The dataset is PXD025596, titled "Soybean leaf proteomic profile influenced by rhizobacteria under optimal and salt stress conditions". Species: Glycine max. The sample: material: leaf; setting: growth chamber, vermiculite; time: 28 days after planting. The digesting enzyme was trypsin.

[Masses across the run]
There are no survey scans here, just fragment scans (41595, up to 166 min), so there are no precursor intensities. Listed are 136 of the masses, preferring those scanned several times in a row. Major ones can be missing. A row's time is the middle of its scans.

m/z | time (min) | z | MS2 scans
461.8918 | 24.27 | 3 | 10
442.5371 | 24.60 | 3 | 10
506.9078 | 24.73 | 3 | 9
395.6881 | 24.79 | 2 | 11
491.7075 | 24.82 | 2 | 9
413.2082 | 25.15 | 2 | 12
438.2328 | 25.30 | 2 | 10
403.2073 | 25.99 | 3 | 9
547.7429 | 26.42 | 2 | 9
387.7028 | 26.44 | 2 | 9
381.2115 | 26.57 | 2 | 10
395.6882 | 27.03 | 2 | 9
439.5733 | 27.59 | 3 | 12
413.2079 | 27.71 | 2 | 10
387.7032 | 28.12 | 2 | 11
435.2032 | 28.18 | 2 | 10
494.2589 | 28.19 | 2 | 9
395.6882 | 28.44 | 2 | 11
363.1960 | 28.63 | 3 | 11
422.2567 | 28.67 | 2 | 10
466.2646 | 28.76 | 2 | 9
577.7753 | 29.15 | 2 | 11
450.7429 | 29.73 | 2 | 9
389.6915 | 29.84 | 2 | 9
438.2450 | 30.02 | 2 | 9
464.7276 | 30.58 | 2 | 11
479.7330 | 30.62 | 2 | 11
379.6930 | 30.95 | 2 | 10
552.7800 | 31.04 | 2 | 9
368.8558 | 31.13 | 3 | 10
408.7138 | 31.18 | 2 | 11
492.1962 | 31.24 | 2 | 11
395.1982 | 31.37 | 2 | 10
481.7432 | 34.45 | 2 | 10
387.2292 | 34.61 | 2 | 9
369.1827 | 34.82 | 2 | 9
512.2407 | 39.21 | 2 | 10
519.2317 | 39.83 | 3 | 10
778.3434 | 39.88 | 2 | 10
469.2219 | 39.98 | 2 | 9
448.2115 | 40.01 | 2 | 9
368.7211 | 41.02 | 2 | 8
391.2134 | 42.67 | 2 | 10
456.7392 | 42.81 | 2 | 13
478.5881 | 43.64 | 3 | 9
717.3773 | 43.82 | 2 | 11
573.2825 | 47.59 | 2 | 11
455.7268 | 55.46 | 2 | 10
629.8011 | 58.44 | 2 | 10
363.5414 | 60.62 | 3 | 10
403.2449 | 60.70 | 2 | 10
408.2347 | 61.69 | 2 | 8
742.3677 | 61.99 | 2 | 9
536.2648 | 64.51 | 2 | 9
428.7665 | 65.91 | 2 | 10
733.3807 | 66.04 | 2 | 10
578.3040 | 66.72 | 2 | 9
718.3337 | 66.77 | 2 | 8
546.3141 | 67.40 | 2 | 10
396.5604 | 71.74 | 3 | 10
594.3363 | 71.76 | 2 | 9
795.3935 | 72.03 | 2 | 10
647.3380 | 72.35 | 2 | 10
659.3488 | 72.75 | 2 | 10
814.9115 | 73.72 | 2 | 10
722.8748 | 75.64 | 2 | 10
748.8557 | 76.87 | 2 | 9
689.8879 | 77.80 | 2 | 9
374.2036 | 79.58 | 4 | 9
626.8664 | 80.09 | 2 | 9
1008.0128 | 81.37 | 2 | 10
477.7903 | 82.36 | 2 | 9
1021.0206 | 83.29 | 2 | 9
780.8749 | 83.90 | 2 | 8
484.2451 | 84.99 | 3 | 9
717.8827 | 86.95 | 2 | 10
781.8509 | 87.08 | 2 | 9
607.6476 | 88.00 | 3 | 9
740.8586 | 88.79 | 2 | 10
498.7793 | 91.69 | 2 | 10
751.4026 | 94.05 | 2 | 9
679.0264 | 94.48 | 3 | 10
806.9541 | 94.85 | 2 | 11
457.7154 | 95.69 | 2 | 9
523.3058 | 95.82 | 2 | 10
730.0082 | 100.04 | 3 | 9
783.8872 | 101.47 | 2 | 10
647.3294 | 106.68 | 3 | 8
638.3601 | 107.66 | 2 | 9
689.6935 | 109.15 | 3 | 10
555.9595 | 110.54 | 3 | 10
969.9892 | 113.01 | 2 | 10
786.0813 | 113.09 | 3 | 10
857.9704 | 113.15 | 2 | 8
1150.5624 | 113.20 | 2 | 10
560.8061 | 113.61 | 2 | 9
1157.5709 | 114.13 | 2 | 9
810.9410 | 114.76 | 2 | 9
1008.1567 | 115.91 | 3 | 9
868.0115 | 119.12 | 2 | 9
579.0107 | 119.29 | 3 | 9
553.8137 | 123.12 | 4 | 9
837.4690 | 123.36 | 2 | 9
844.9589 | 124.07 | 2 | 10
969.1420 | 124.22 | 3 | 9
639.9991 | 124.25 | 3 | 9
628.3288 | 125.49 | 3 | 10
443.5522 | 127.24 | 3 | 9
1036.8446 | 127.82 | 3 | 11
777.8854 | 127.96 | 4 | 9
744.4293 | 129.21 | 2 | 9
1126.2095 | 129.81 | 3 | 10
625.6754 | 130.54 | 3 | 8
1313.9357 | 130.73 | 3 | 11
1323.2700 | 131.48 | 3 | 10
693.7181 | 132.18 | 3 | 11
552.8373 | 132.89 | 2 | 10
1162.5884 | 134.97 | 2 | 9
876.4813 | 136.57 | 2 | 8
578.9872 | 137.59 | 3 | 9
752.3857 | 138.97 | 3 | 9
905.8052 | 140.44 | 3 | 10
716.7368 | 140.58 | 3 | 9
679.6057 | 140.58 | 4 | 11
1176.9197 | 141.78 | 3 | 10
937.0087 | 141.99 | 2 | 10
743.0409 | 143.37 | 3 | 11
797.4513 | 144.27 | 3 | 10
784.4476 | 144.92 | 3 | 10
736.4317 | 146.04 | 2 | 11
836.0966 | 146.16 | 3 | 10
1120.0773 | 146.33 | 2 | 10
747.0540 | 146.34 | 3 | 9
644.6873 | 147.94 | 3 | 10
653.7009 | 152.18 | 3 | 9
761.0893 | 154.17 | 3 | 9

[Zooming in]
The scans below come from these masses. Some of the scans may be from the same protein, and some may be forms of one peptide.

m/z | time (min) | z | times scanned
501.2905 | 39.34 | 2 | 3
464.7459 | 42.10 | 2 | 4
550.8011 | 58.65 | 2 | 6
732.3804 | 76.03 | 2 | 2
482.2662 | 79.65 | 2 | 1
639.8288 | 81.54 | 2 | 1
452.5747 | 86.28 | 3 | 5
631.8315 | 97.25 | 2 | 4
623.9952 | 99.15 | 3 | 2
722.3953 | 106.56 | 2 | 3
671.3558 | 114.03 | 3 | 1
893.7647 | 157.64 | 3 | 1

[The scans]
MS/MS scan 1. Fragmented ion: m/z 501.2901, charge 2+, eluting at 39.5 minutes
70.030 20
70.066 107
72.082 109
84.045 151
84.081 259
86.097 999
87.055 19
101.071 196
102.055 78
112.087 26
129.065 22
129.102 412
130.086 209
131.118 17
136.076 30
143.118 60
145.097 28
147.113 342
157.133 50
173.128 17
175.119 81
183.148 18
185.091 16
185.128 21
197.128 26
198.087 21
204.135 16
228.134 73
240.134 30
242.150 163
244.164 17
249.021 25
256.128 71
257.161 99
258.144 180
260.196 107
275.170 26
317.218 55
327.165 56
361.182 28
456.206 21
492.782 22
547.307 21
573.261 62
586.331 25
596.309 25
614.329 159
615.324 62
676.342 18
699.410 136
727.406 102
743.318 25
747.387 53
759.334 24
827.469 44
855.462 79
Identified fragments: {"147.11": "y1", "204.14": "y2", "317.22": "y3", "257.16": "b2", "614.33": "b6", "855.46": "b9", "129.10": "y1-18", "130.09": "y1-17", "727.41": "y8-18", "240.13": "b2-17", "596.31": "b6-18", "101.07": "a1", "586.33": "a6", "827.47": "a9", "492.78": "parent-17(2+)", "157.13": "int AI-28", "185.13": "int AI", "242.15": "int AIG", "84.05": "immonium Q-17", "84.08": "immonium K-17", "86.10": "immonium L/I"}
Sequences that fit: {"QKGGKDAIGK": "moderate, 65%"}
Protein: Cyclic nucleotide-binding domain-containing protein (LOC100804375, K7LZP3), if the peptide is right

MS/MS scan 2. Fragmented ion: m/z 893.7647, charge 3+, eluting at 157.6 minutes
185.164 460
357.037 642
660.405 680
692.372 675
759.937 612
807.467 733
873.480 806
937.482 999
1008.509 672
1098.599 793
Identified fragments: {"692.37": "y6", "937.48": "y9", "1008.51": "y10", "873.48": "y9-64"}
Sequences that fit: {"GMVM[Oxidation]LINLAFSEGEYAGSTLSM[Oxidation]LGR": "low, 40%", "GM[Oxidation]VMLINLAFSEGEYAGSTLSM[Oxidation]LGR": "very low, 20%"}
Protein: Dirigent protein (DRR1, E0YNQ4), if the peptide is right

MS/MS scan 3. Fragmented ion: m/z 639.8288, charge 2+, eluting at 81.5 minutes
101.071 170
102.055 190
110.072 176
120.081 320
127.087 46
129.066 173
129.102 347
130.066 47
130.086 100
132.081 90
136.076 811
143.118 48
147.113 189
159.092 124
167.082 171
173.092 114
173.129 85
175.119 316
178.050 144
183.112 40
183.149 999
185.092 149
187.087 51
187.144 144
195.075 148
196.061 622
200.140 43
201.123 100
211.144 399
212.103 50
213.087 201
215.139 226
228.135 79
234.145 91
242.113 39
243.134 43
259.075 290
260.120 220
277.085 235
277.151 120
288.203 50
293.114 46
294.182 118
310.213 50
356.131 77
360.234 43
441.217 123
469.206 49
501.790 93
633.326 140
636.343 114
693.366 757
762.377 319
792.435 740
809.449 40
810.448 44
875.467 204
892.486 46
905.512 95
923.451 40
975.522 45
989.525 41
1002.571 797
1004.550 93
Identified fragments: {"175.12": "y1", "636.34": "y6", "693.37": "y7", "792.44": "y8", "905.51": "y9", "1002.57": "y10", "501.79": "y10(2+)", "277.09": "b2", "213.09": "b2-64", "259.08": "b2-18", "356.13": "b3-18", "469.21": "b4-18", "102.06": "a1", "310.21": "int PIV", "120.08": "immonium F"}
Sequences that fit: {"EM[Oxidation]PIVGGTGVFR": "very high, 99%"}
Protein: Dirigent protein (DRR1, E0YNQ4)

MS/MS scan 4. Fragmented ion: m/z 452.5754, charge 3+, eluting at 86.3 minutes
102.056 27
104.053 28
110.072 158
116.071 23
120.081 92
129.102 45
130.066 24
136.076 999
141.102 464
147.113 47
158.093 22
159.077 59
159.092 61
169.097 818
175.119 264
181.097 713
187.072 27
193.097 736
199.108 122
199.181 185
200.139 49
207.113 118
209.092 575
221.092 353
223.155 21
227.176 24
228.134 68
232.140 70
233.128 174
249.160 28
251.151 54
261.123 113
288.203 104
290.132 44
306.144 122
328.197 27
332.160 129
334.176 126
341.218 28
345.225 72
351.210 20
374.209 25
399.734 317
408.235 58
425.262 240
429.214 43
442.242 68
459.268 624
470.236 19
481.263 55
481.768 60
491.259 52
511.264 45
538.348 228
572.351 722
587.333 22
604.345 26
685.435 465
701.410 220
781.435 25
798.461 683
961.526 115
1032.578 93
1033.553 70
Identified fragments: {"175.12": "y1", "288.20": "y2", "425.26": "y3", "538.35": "y4", "701.41": "y5", "351.21": "y5(2+)", "798.46": "y6", "399.73": "y6(2+)", "961.53": "y7", "481.26": "y7(2+)", "158.09": "y1-17", "408.24": "y3-17", "781.44": "y6-17", "209.09": "b2-18", "306.14": "b3-18", "102.06": "a1", "199.11": "a2", "332.16": "int PAY", "374.21": "int PYL", "429.21": "int PPAY", "511.26": "int PYLH", "110.07": "immonium H", "136.08": "immonium Y", "481.77": "y7(2+) M+1"}
Sequences that fit: {"EPPAYPYLHIR": "very high, 99%"}
Protein: Uncharacterized protein (LOC100527245, C6T3R2)

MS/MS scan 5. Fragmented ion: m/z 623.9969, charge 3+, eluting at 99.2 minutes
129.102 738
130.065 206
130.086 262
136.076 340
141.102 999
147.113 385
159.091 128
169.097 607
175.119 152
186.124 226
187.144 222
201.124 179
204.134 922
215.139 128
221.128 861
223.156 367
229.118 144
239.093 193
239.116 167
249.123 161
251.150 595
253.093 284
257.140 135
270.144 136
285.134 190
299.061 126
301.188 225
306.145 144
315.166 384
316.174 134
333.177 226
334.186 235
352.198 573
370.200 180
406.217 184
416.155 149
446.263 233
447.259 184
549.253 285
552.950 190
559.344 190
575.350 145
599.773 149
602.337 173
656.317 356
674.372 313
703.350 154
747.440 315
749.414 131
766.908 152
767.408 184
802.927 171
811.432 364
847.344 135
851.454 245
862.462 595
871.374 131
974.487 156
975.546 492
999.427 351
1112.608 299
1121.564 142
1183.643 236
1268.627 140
Identified fragments: {"147.11": "y1", "204.13": "y2", "333.18": "y3", "446.26": "y4", "559.34": "y5", "674.37": "y6", "811.43": "y7", "406.22": "y7(2+)", "974.49": "y8", "1121.56": "y9", "1268.63": "y10", "703.35": "y11(2+)", "215.14": "b2", "352.20": "b3", "602.34": "b5", "749.41": "b6", "656.32": "b10(2+)", "129.10": "y1-18", "130.09": "y1-17", "186.12": "y2-18", "315.17": "y3-18", "334.19": "b3-18", "187.14": "a2", "416.16": "int YHD", "136.08": "immonium Y"}
Sequences that fit: {"LTHLHFFYHDILEGK": "high, 90%"}
Protein: Dirigent protein (DRR1, E0YNQ4)

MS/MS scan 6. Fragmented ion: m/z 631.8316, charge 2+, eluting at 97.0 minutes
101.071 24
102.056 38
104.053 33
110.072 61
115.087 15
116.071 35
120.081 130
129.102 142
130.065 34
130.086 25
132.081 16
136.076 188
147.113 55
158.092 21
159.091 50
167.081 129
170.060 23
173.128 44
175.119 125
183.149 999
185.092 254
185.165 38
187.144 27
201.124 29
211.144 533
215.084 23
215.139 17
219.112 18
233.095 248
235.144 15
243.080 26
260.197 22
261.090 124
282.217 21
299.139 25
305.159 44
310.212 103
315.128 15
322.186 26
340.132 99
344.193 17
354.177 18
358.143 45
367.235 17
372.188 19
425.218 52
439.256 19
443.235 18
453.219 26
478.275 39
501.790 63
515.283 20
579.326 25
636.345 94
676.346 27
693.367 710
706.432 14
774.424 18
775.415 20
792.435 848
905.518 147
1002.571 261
Against scan 3, the neutral mass is about 15.99 Da lighter. The peaks in common include scan 3's y1, y6, y7, y8, y9, y10 and y10(2+). Shifted by that mass: scan 3's b2 to 261.09.
Identified fragments: {"175.12": "y1", "322.19": "y2", "478.28": "y4", "579.33": "y5", "636.35": "y6", "693.37": "y7", "792.44": "y8", "905.52": "y9", "1002.57": "y10", "501.79": "y10(2+)", "261.09": "b2", "358.14": "b3", "158.09": "y1-17", "305.16": "y2-17", "676.35": "y7-17", "774.42": "y8-18", "775.42": "y8-17", "243.08": "b2-18", "340.13": "b3-18", "453.22": "b4-18", "102.06": "a1", "233.10": "a2", "183.15": "int PI-28", "211.14": "int PI", "310.21": "int PIV", "367.24": "int PIVG", "104.05": "immonium M", "120.08": "immonium F"}
Sequences that fit: {"EMPIVGGTGVFR": "very high, 99%"}
Protein: Dirigent protein (DRR1, E0YNQ4)

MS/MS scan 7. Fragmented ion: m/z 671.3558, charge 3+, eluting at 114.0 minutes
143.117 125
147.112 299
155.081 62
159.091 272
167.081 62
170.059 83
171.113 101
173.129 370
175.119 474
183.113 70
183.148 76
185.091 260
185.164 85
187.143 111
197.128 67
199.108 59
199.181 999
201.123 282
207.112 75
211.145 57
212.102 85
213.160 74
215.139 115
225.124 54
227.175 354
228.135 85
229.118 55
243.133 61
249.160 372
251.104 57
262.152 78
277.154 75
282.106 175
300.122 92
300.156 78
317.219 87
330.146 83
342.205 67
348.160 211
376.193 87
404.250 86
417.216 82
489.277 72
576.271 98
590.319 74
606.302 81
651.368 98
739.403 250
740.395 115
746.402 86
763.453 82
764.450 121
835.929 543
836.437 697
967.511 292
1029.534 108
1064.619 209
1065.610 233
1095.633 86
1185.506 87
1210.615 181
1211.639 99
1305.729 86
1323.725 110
Identified fragments: {"147.11": "y1", "317.22": "y3", "404.25": "y4", "739.40": "y7", "967.51": "y9", "1210.62": "y11", "1323.73": "y12", "835.93": "y15(2+)", "227.18": "b2", "342.21": "b3", "1305.73": "y12-18", "199.18": "a2", "576.27": "int PSYLD", "836.44": "y15(2+) M+1"}
Sequences that fit: {"ILDPSYLDKEVSTFSGLK": "very high, 99%"}
Protein: Heparanase-like protein 3 (LOC100791916, I1L281)

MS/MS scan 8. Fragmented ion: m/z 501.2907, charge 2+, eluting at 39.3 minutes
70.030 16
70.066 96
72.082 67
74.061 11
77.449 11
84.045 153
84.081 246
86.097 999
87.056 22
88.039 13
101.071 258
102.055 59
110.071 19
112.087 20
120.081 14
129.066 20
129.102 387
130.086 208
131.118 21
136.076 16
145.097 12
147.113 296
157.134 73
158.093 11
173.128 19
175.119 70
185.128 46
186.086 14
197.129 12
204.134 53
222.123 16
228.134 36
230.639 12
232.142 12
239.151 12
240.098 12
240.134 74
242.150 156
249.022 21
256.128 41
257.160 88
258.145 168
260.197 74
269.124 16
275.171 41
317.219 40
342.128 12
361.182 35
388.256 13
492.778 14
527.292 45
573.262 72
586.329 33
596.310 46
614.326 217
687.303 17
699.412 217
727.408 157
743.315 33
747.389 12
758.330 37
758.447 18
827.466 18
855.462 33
Identified fragments: {"147.11": "y1", "204.13": "y2", "317.22": "y3", "388.26": "y4", "257.16": "b2", "614.33": "b6", "855.46": "b9", "129.10": "y1-18", "130.09": "y1-17", "727.41": "y8-18", "239.15": "b2-18", "240.13": "b2-17", "596.31": "b6-18", "101.07": "a1", "586.33": "a6", "492.78": "parent-17(2+)", "157.13": "int AI-28", "185.13": "int AI", "84.05": "immonium Q-17", "84.08": "immonium K-17", "86.10": "immonium L/I", "88.04": "immonium D"}
Sequences that fit: {"QKGGKDAIGK": "moderate, 75%", "RELAGSIQK": "very low, 10%"}
Protein: Cyclic nucleotide-binding domain-containing protein (LOC100804375, K7LZP3), if the peptide is right
Another precursor seems to contribute: GAIANPDEGR, charge 2, m/z 500.25; its peaks: b2 129.07, y1 175.12, y2 232.14, b3 242.15, y3 361.18, y5 573.26, y6 687.30

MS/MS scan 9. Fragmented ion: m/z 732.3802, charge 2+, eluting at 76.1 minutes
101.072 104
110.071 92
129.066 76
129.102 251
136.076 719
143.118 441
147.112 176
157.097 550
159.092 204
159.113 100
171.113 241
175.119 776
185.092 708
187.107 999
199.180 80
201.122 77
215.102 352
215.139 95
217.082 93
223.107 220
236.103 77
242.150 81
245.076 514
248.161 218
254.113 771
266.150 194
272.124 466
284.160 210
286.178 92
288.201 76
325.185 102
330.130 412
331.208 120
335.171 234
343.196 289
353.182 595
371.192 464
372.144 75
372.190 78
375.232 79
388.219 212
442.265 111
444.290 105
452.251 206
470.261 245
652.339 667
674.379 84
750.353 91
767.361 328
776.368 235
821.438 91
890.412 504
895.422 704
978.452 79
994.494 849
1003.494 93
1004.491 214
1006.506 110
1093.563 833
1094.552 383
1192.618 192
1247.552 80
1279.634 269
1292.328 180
Identified fragments: {"175.12": "y1", "652.34": "y6", "767.36": "y7", "895.42": "y8", "994.49": "y9", "1093.56": "y10", "185.09": "b2", "272.12": "b3", "371.19": "b4", "470.26": "b5", "254.11": "b3-18", "353.18": "b4-18", "452.25": "b5-18", "157.10": "a2", "343.20": "a4", "442.27": "a5", "143.12": "int LG-28", "159.11": "int SV-28", "171.11": "int LG", "187.11": "int SV", "201.12": "int SL", "266.15": "int PSV-18", "284.16": "int PSV", "286.18": "int SVV", "101.07": "immonium Q", "136.08": "immonium Y"}
Sequences that fit: {"SPSVVVQDGSLGYR": "very high, 99%"}
Protein: Glucan endo-1,3-beta-glucosidase (Q03773)
Another precursor seems to contribute: DVDEINGC[Carbamidomethyl]DIGVR, charge 2, m/z 731.33; its peaks: b2 215.10, b3 330.13, y3 331.21, y4 444.29, y7 776.37, y8 890.41, y9 1003.49

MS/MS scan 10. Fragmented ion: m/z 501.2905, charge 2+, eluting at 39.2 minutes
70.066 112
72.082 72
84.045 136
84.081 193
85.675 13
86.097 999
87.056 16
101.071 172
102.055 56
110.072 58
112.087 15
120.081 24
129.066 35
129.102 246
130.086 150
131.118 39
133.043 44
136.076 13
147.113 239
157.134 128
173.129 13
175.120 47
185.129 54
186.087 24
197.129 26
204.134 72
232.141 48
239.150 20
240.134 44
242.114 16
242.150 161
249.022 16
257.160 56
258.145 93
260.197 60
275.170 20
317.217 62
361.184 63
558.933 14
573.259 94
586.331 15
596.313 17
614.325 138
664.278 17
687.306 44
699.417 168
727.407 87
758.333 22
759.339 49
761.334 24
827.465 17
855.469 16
Identified fragments: {"147.11": "y1", "204.13": "y2", "317.22": "y3", "257.16": "b2", "614.33": "b6", "855.47": "b9", "129.10": "y1-18", "130.09": "y1-17", "727.41": "y8-18", "239.15": "b2-18", "240.13": "b2-17", "596.31": "b6-18", "101.07": "a1", "586.33": "a6", "157.13": "int AI-28", "185.13": "int AI", "84.05": "immonium Q-17", "84.08": "immonium K-17", "86.10": "immonium L/I"}
Sequences that fit: {"QKGGKDAIGK": "moderate, 80%"}
Protein: Cyclic nucleotide-binding domain-containing protein (LOC100804375, K7LZP3), if the peptide is right
Another precursor seems to contribute: GAIANPDEGR, charge 2, m/z 500.25; its peaks: b2 129.07, y1 175.12, y2 232.14, b3 242.15, y3 361.18, y5 573.26, y6 687.31

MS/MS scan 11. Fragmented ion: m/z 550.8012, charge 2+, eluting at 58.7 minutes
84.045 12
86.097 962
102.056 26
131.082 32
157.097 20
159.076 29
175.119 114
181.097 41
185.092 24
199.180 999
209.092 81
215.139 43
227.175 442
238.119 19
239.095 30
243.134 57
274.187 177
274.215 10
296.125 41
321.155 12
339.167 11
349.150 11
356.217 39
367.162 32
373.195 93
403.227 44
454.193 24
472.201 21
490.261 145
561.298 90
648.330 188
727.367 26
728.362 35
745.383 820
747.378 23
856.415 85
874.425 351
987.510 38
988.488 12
Identified fragments: {"175.12": "y1", "274.19": "y2", "403.23": "y3", "490.26": "y4", "561.30": "y5", "648.33": "y6", "745.38": "y7", "373.20": "y7(2+)", "874.43": "y8", "987.51": "y9", "227.18": "b2", "356.22": "b3", "727.37": "y7-18", "728.36": "y7-17", "856.42": "y8-18", "199.18": "a2", "131.08": "int SA-28", "157.10": "int PS-28", "159.08": "int SA", "185.09": "int PS", "215.14": "int IE-28", "243.13": "int IE", "472.20": "int PSASE", "84.05": "immonium E-18", "86.10": "immonium L/I", "102.06": "immonium E"}
Sequences that fit: {"IIEPSASEVR": "very high, 99%"}
Protein: Dirigent protein (DRR1, E0YNQ4)

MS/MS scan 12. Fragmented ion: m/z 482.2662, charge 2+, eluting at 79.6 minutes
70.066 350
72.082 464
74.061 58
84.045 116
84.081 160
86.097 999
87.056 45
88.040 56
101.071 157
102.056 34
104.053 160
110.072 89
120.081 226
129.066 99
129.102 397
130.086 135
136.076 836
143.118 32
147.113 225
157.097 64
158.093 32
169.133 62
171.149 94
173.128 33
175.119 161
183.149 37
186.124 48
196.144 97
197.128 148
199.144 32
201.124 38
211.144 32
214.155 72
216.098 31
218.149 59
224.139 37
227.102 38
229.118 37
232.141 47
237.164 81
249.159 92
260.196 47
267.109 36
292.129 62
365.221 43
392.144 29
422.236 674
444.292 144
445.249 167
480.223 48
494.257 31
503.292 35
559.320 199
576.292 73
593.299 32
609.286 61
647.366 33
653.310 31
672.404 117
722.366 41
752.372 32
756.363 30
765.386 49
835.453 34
Identified fragments: {"175.12": "y1", "444.29": "y4", "559.32": "y5", "672.40": "y6", "129.07": "b2", "292.13": "b3", "158.09": "y1-17", "101.07": "a2", "129.10": "int GV-28", "157.10": "int GV", "201.12": "int LD-28", "229.12": "int LD", "72.08": "immonium V", "86.10": "immonium L/I", "88.04": "immonium D", "136.08": "immonium Y"}
Sequences that fit: {"GAYLDGVIR": "very high, 99%"}
Protein: Glucan endo-1,3-beta-glucosidase (Q03773)

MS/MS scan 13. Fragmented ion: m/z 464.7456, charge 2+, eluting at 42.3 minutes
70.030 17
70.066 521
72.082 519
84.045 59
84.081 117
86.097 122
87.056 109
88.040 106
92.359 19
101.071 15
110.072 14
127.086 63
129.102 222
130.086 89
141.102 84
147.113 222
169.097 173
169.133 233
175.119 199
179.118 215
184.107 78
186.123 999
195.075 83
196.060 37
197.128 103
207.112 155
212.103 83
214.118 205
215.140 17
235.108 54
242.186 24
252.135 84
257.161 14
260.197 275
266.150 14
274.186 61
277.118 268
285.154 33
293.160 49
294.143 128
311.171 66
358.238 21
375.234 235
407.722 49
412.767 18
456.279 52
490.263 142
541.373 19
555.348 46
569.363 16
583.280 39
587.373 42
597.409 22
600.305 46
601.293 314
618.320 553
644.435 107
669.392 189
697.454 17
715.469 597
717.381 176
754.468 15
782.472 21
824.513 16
Identified fragments: {"175.12": "y1", "274.19": "y2", "375.23": "y3", "490.26": "y4", "618.32": "y5", "717.38": "y6", "407.72": "y7(2+)", "212.10": "b2", "311.17": "b3", "257.16": "y2-17", "600.31": "y5-18", "601.29": "y5-17", "195.08": "b2-17", "293.16": "b3-18", "294.14": "b3-17", "87.06": "a1", "184.11": "a2", "70.07": "immonium P", "72.08": "immonium V", "84.05": "immonium Q-17", "88.04": "immonium D", "101.07": "immonium Q"}
Sequences that fit: {"NPVQDTVR": "very high, 99%"}
Protein: Dirigent protein (DRR1, E0YNQ4)

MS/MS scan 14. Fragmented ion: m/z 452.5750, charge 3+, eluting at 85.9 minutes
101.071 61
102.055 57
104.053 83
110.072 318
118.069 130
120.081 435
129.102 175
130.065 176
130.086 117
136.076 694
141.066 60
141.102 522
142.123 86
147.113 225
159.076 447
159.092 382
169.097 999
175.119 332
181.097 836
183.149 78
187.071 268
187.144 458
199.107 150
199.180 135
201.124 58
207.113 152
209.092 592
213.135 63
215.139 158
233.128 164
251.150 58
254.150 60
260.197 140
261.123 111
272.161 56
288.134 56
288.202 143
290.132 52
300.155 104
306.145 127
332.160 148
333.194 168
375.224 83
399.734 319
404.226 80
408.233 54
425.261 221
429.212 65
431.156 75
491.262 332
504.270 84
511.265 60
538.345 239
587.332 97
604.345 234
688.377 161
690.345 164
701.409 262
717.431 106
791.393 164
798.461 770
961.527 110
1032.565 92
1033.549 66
Same precursor as scan 4 and at about the same time. Shared peaks include scan 4's y1, y2, y3, y4, y5, y6, y6(2+) and y7.
Identified fragments: {"175.12": "y1", "288.20": "y2", "425.26": "y3", "213.14": "y3(2+)", "538.35": "y4", "701.41": "y5", "798.46": "y6", "399.73": "y6(2+)", "961.53": "y7", "1032.57": "y8", "408.23": "y3-17", "209.09": "b2-18", "306.15": "b3-18", "102.06": "a1", "199.11": "a2", "332.16": "int PAY", "429.21": "int PPAY", "511.27": "int PYLH", "110.07": "immonium H", "136.08": "immonium Y"}
Sequences that fit: {"EPPAYPYLHIR": "very high, 99%"}
Protein: Uncharacterized protein (LOC100527245, C6T3R2)

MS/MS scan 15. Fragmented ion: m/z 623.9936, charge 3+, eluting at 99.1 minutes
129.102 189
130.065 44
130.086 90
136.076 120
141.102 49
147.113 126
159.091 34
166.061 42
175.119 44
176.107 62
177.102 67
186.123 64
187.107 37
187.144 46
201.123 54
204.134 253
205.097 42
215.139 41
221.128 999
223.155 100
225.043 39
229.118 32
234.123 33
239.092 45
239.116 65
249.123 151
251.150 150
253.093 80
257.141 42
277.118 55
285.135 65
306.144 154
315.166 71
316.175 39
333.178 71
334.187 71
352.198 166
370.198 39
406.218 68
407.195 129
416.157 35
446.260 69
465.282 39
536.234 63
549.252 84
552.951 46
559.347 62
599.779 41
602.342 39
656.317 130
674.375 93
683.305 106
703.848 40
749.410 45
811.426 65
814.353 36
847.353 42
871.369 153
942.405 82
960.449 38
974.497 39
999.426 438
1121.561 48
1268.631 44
The same precursor as scan 5 and at about the same time. The peaks in common include that scan's y4, y5, y6, y7, y7(2+), y8, y9 and y10.
Identified fragments: {"147.11": "y1", "204.13": "y2", "333.18": "y3", "446.26": "y4", "559.35": "y5", "674.38": "y6", "811.43": "y7", "406.22": "y7(2+)", "974.50": "y8", "1121.56": "y9", "1268.63": "y10", "215.14": "b2", "352.20": "b3", "465.28": "b4", "602.34": "b5", "749.41": "b6", "656.32": "b10(2+)", "129.10": "y1-18", "130.09": "y1-17", "186.12": "y2-18", "187.11": "y2-17", "315.17": "y3-18", "334.19": "b3-18", "703.85": "b11-18(2+)", "187.14": "a2", "416.16": "int YHD", "136.08": "immonium Y"}
Sequences that fit: {"LTHLHFFYHDILEGK": "very high, 99%"}
Protein: Dirigent protein (DRR1, E0YNQ4)

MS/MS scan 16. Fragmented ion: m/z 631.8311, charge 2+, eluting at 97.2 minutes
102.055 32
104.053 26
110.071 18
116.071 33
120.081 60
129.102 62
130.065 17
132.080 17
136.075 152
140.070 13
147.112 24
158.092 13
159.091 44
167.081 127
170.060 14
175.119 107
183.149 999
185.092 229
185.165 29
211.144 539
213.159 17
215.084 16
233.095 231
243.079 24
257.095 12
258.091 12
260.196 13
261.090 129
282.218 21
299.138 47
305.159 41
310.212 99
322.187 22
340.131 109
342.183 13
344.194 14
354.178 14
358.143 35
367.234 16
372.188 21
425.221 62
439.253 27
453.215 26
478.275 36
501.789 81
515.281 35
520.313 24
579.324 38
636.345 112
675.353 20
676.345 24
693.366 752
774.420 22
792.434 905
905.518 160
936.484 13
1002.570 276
Same precursor as scan 6 and at about the same time. Recurring here: scan 6's y4, y5, y6, y7, y8, y9, y10 and y10(2+).
Identified fragments: {"175.12": "y1", "322.19": "y2", "478.28": "y4", "579.32": "y5", "636.35": "y6", "693.37": "y7", "792.43": "y8", "905.52": "y9", "1002.57": "y10", "501.79": "y10(2+)", "261.09": "b2", "358.14": "b3", "158.09": "y1-17", "305.16": "y2-17", "675.35": "y7-18", "676.35": "y7-17", "774.42": "y8-18", "243.08": "b2-18", "340.13": "b3-18", "453.22": "b4-18", "102.06": "a1", "233.10": "a2", "183.15": "int PI-28", "185.17": "int IV-28", "211.14": "int PI", "213.16": "int IV", "310.21": "int PIV", "342.18": "int MPI", "367.23": "int PIVG", "104.05": "immonium M", "120.08": "immonium F"}
Sequences that fit: {"EMPIVGGTGVFR": "very high, 99%"}
Protein: Dirigent protein (DRR1, E0YNQ4)

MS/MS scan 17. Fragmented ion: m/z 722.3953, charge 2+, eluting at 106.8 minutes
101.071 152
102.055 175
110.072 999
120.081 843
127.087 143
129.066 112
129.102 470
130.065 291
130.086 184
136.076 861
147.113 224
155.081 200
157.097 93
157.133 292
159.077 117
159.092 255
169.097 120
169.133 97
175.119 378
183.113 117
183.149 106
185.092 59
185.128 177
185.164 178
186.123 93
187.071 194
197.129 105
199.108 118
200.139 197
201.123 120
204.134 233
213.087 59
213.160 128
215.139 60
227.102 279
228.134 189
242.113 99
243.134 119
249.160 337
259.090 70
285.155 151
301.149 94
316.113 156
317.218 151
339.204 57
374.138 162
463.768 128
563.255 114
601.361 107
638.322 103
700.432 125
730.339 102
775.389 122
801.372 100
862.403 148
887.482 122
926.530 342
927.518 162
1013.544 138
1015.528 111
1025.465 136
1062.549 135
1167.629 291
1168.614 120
Identified fragments: {"175.12": "y1", "601.36": "y5", "700.43": "y6", "926.53": "y8", "463.77": "y8(2+)", "1013.54": "y9", "1167.63": "y11", "249.16": "a2", "242.11": "int GPS", "102.06": "immonium E", "136.08": "immonium Y"}
Sequences that fit: {"IYGPSPEVLEALR": "very high, 99%"}
Protein: Glucan endo-1,3-beta-glucosidase (Q03773)

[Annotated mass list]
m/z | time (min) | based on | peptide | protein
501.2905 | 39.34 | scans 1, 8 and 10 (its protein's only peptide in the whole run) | QKGGKDAIGK (uncertain) | Cyclic nucleotide-binding domain-containing protein (K7LZP3), if the peptide is right (rests on one peptide)
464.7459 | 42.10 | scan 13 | NPVQDTVR | DRR1
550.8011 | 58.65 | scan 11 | IIEPSASEVR | DRR1
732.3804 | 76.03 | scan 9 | SPSVVVQDGSLGYR | Glucan endo-1,3-beta-glucosidase (Q03773)
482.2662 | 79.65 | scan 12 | GAYLDGVIR | Glucan endo-1,3-beta-glucosidase (Q03773)
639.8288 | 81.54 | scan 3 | EM[Oxidation]PIVGGTGVFR | DRR1
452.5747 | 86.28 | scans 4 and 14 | EPPAYPYLHIR | Uncharacterized protein (C6T3R2)
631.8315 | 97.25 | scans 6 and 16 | EMPIVGGTGVFR | DRR1
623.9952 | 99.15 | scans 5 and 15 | LTHLHFFYHDILEGK | DRR1
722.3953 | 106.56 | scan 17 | IYGPSPEVLEALR | Glucan endo-1,3-beta-glucosidase (Q03773)
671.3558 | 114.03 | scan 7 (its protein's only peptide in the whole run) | ILDPSYLDKEVSTFSGLK | Heparanase-like protein 3 (I1L281) (rests on one peptide)
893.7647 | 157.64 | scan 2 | GMVM[Oxidation]LINLAFSEGEYAGSTLSM[Oxidation]LGR (only a guess) | DRR1, if the peptide is right

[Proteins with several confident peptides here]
- Scans 3, 5, 6, 11, 13, 15 and 16: 4 peptides of Dirigent protein (DRR1, E0YNQ4). These scans cover residues 107-121, 128-137 and 204-223 of its 254 residues. Scan 2 may belong here too.
- Scans 9, 12 and 17: 3 peptides of Glucan endo-1,3-beta-glucosidase (Q03773). These scans cover residues 65-77, 186-194 and 229-242 of its 347 residues.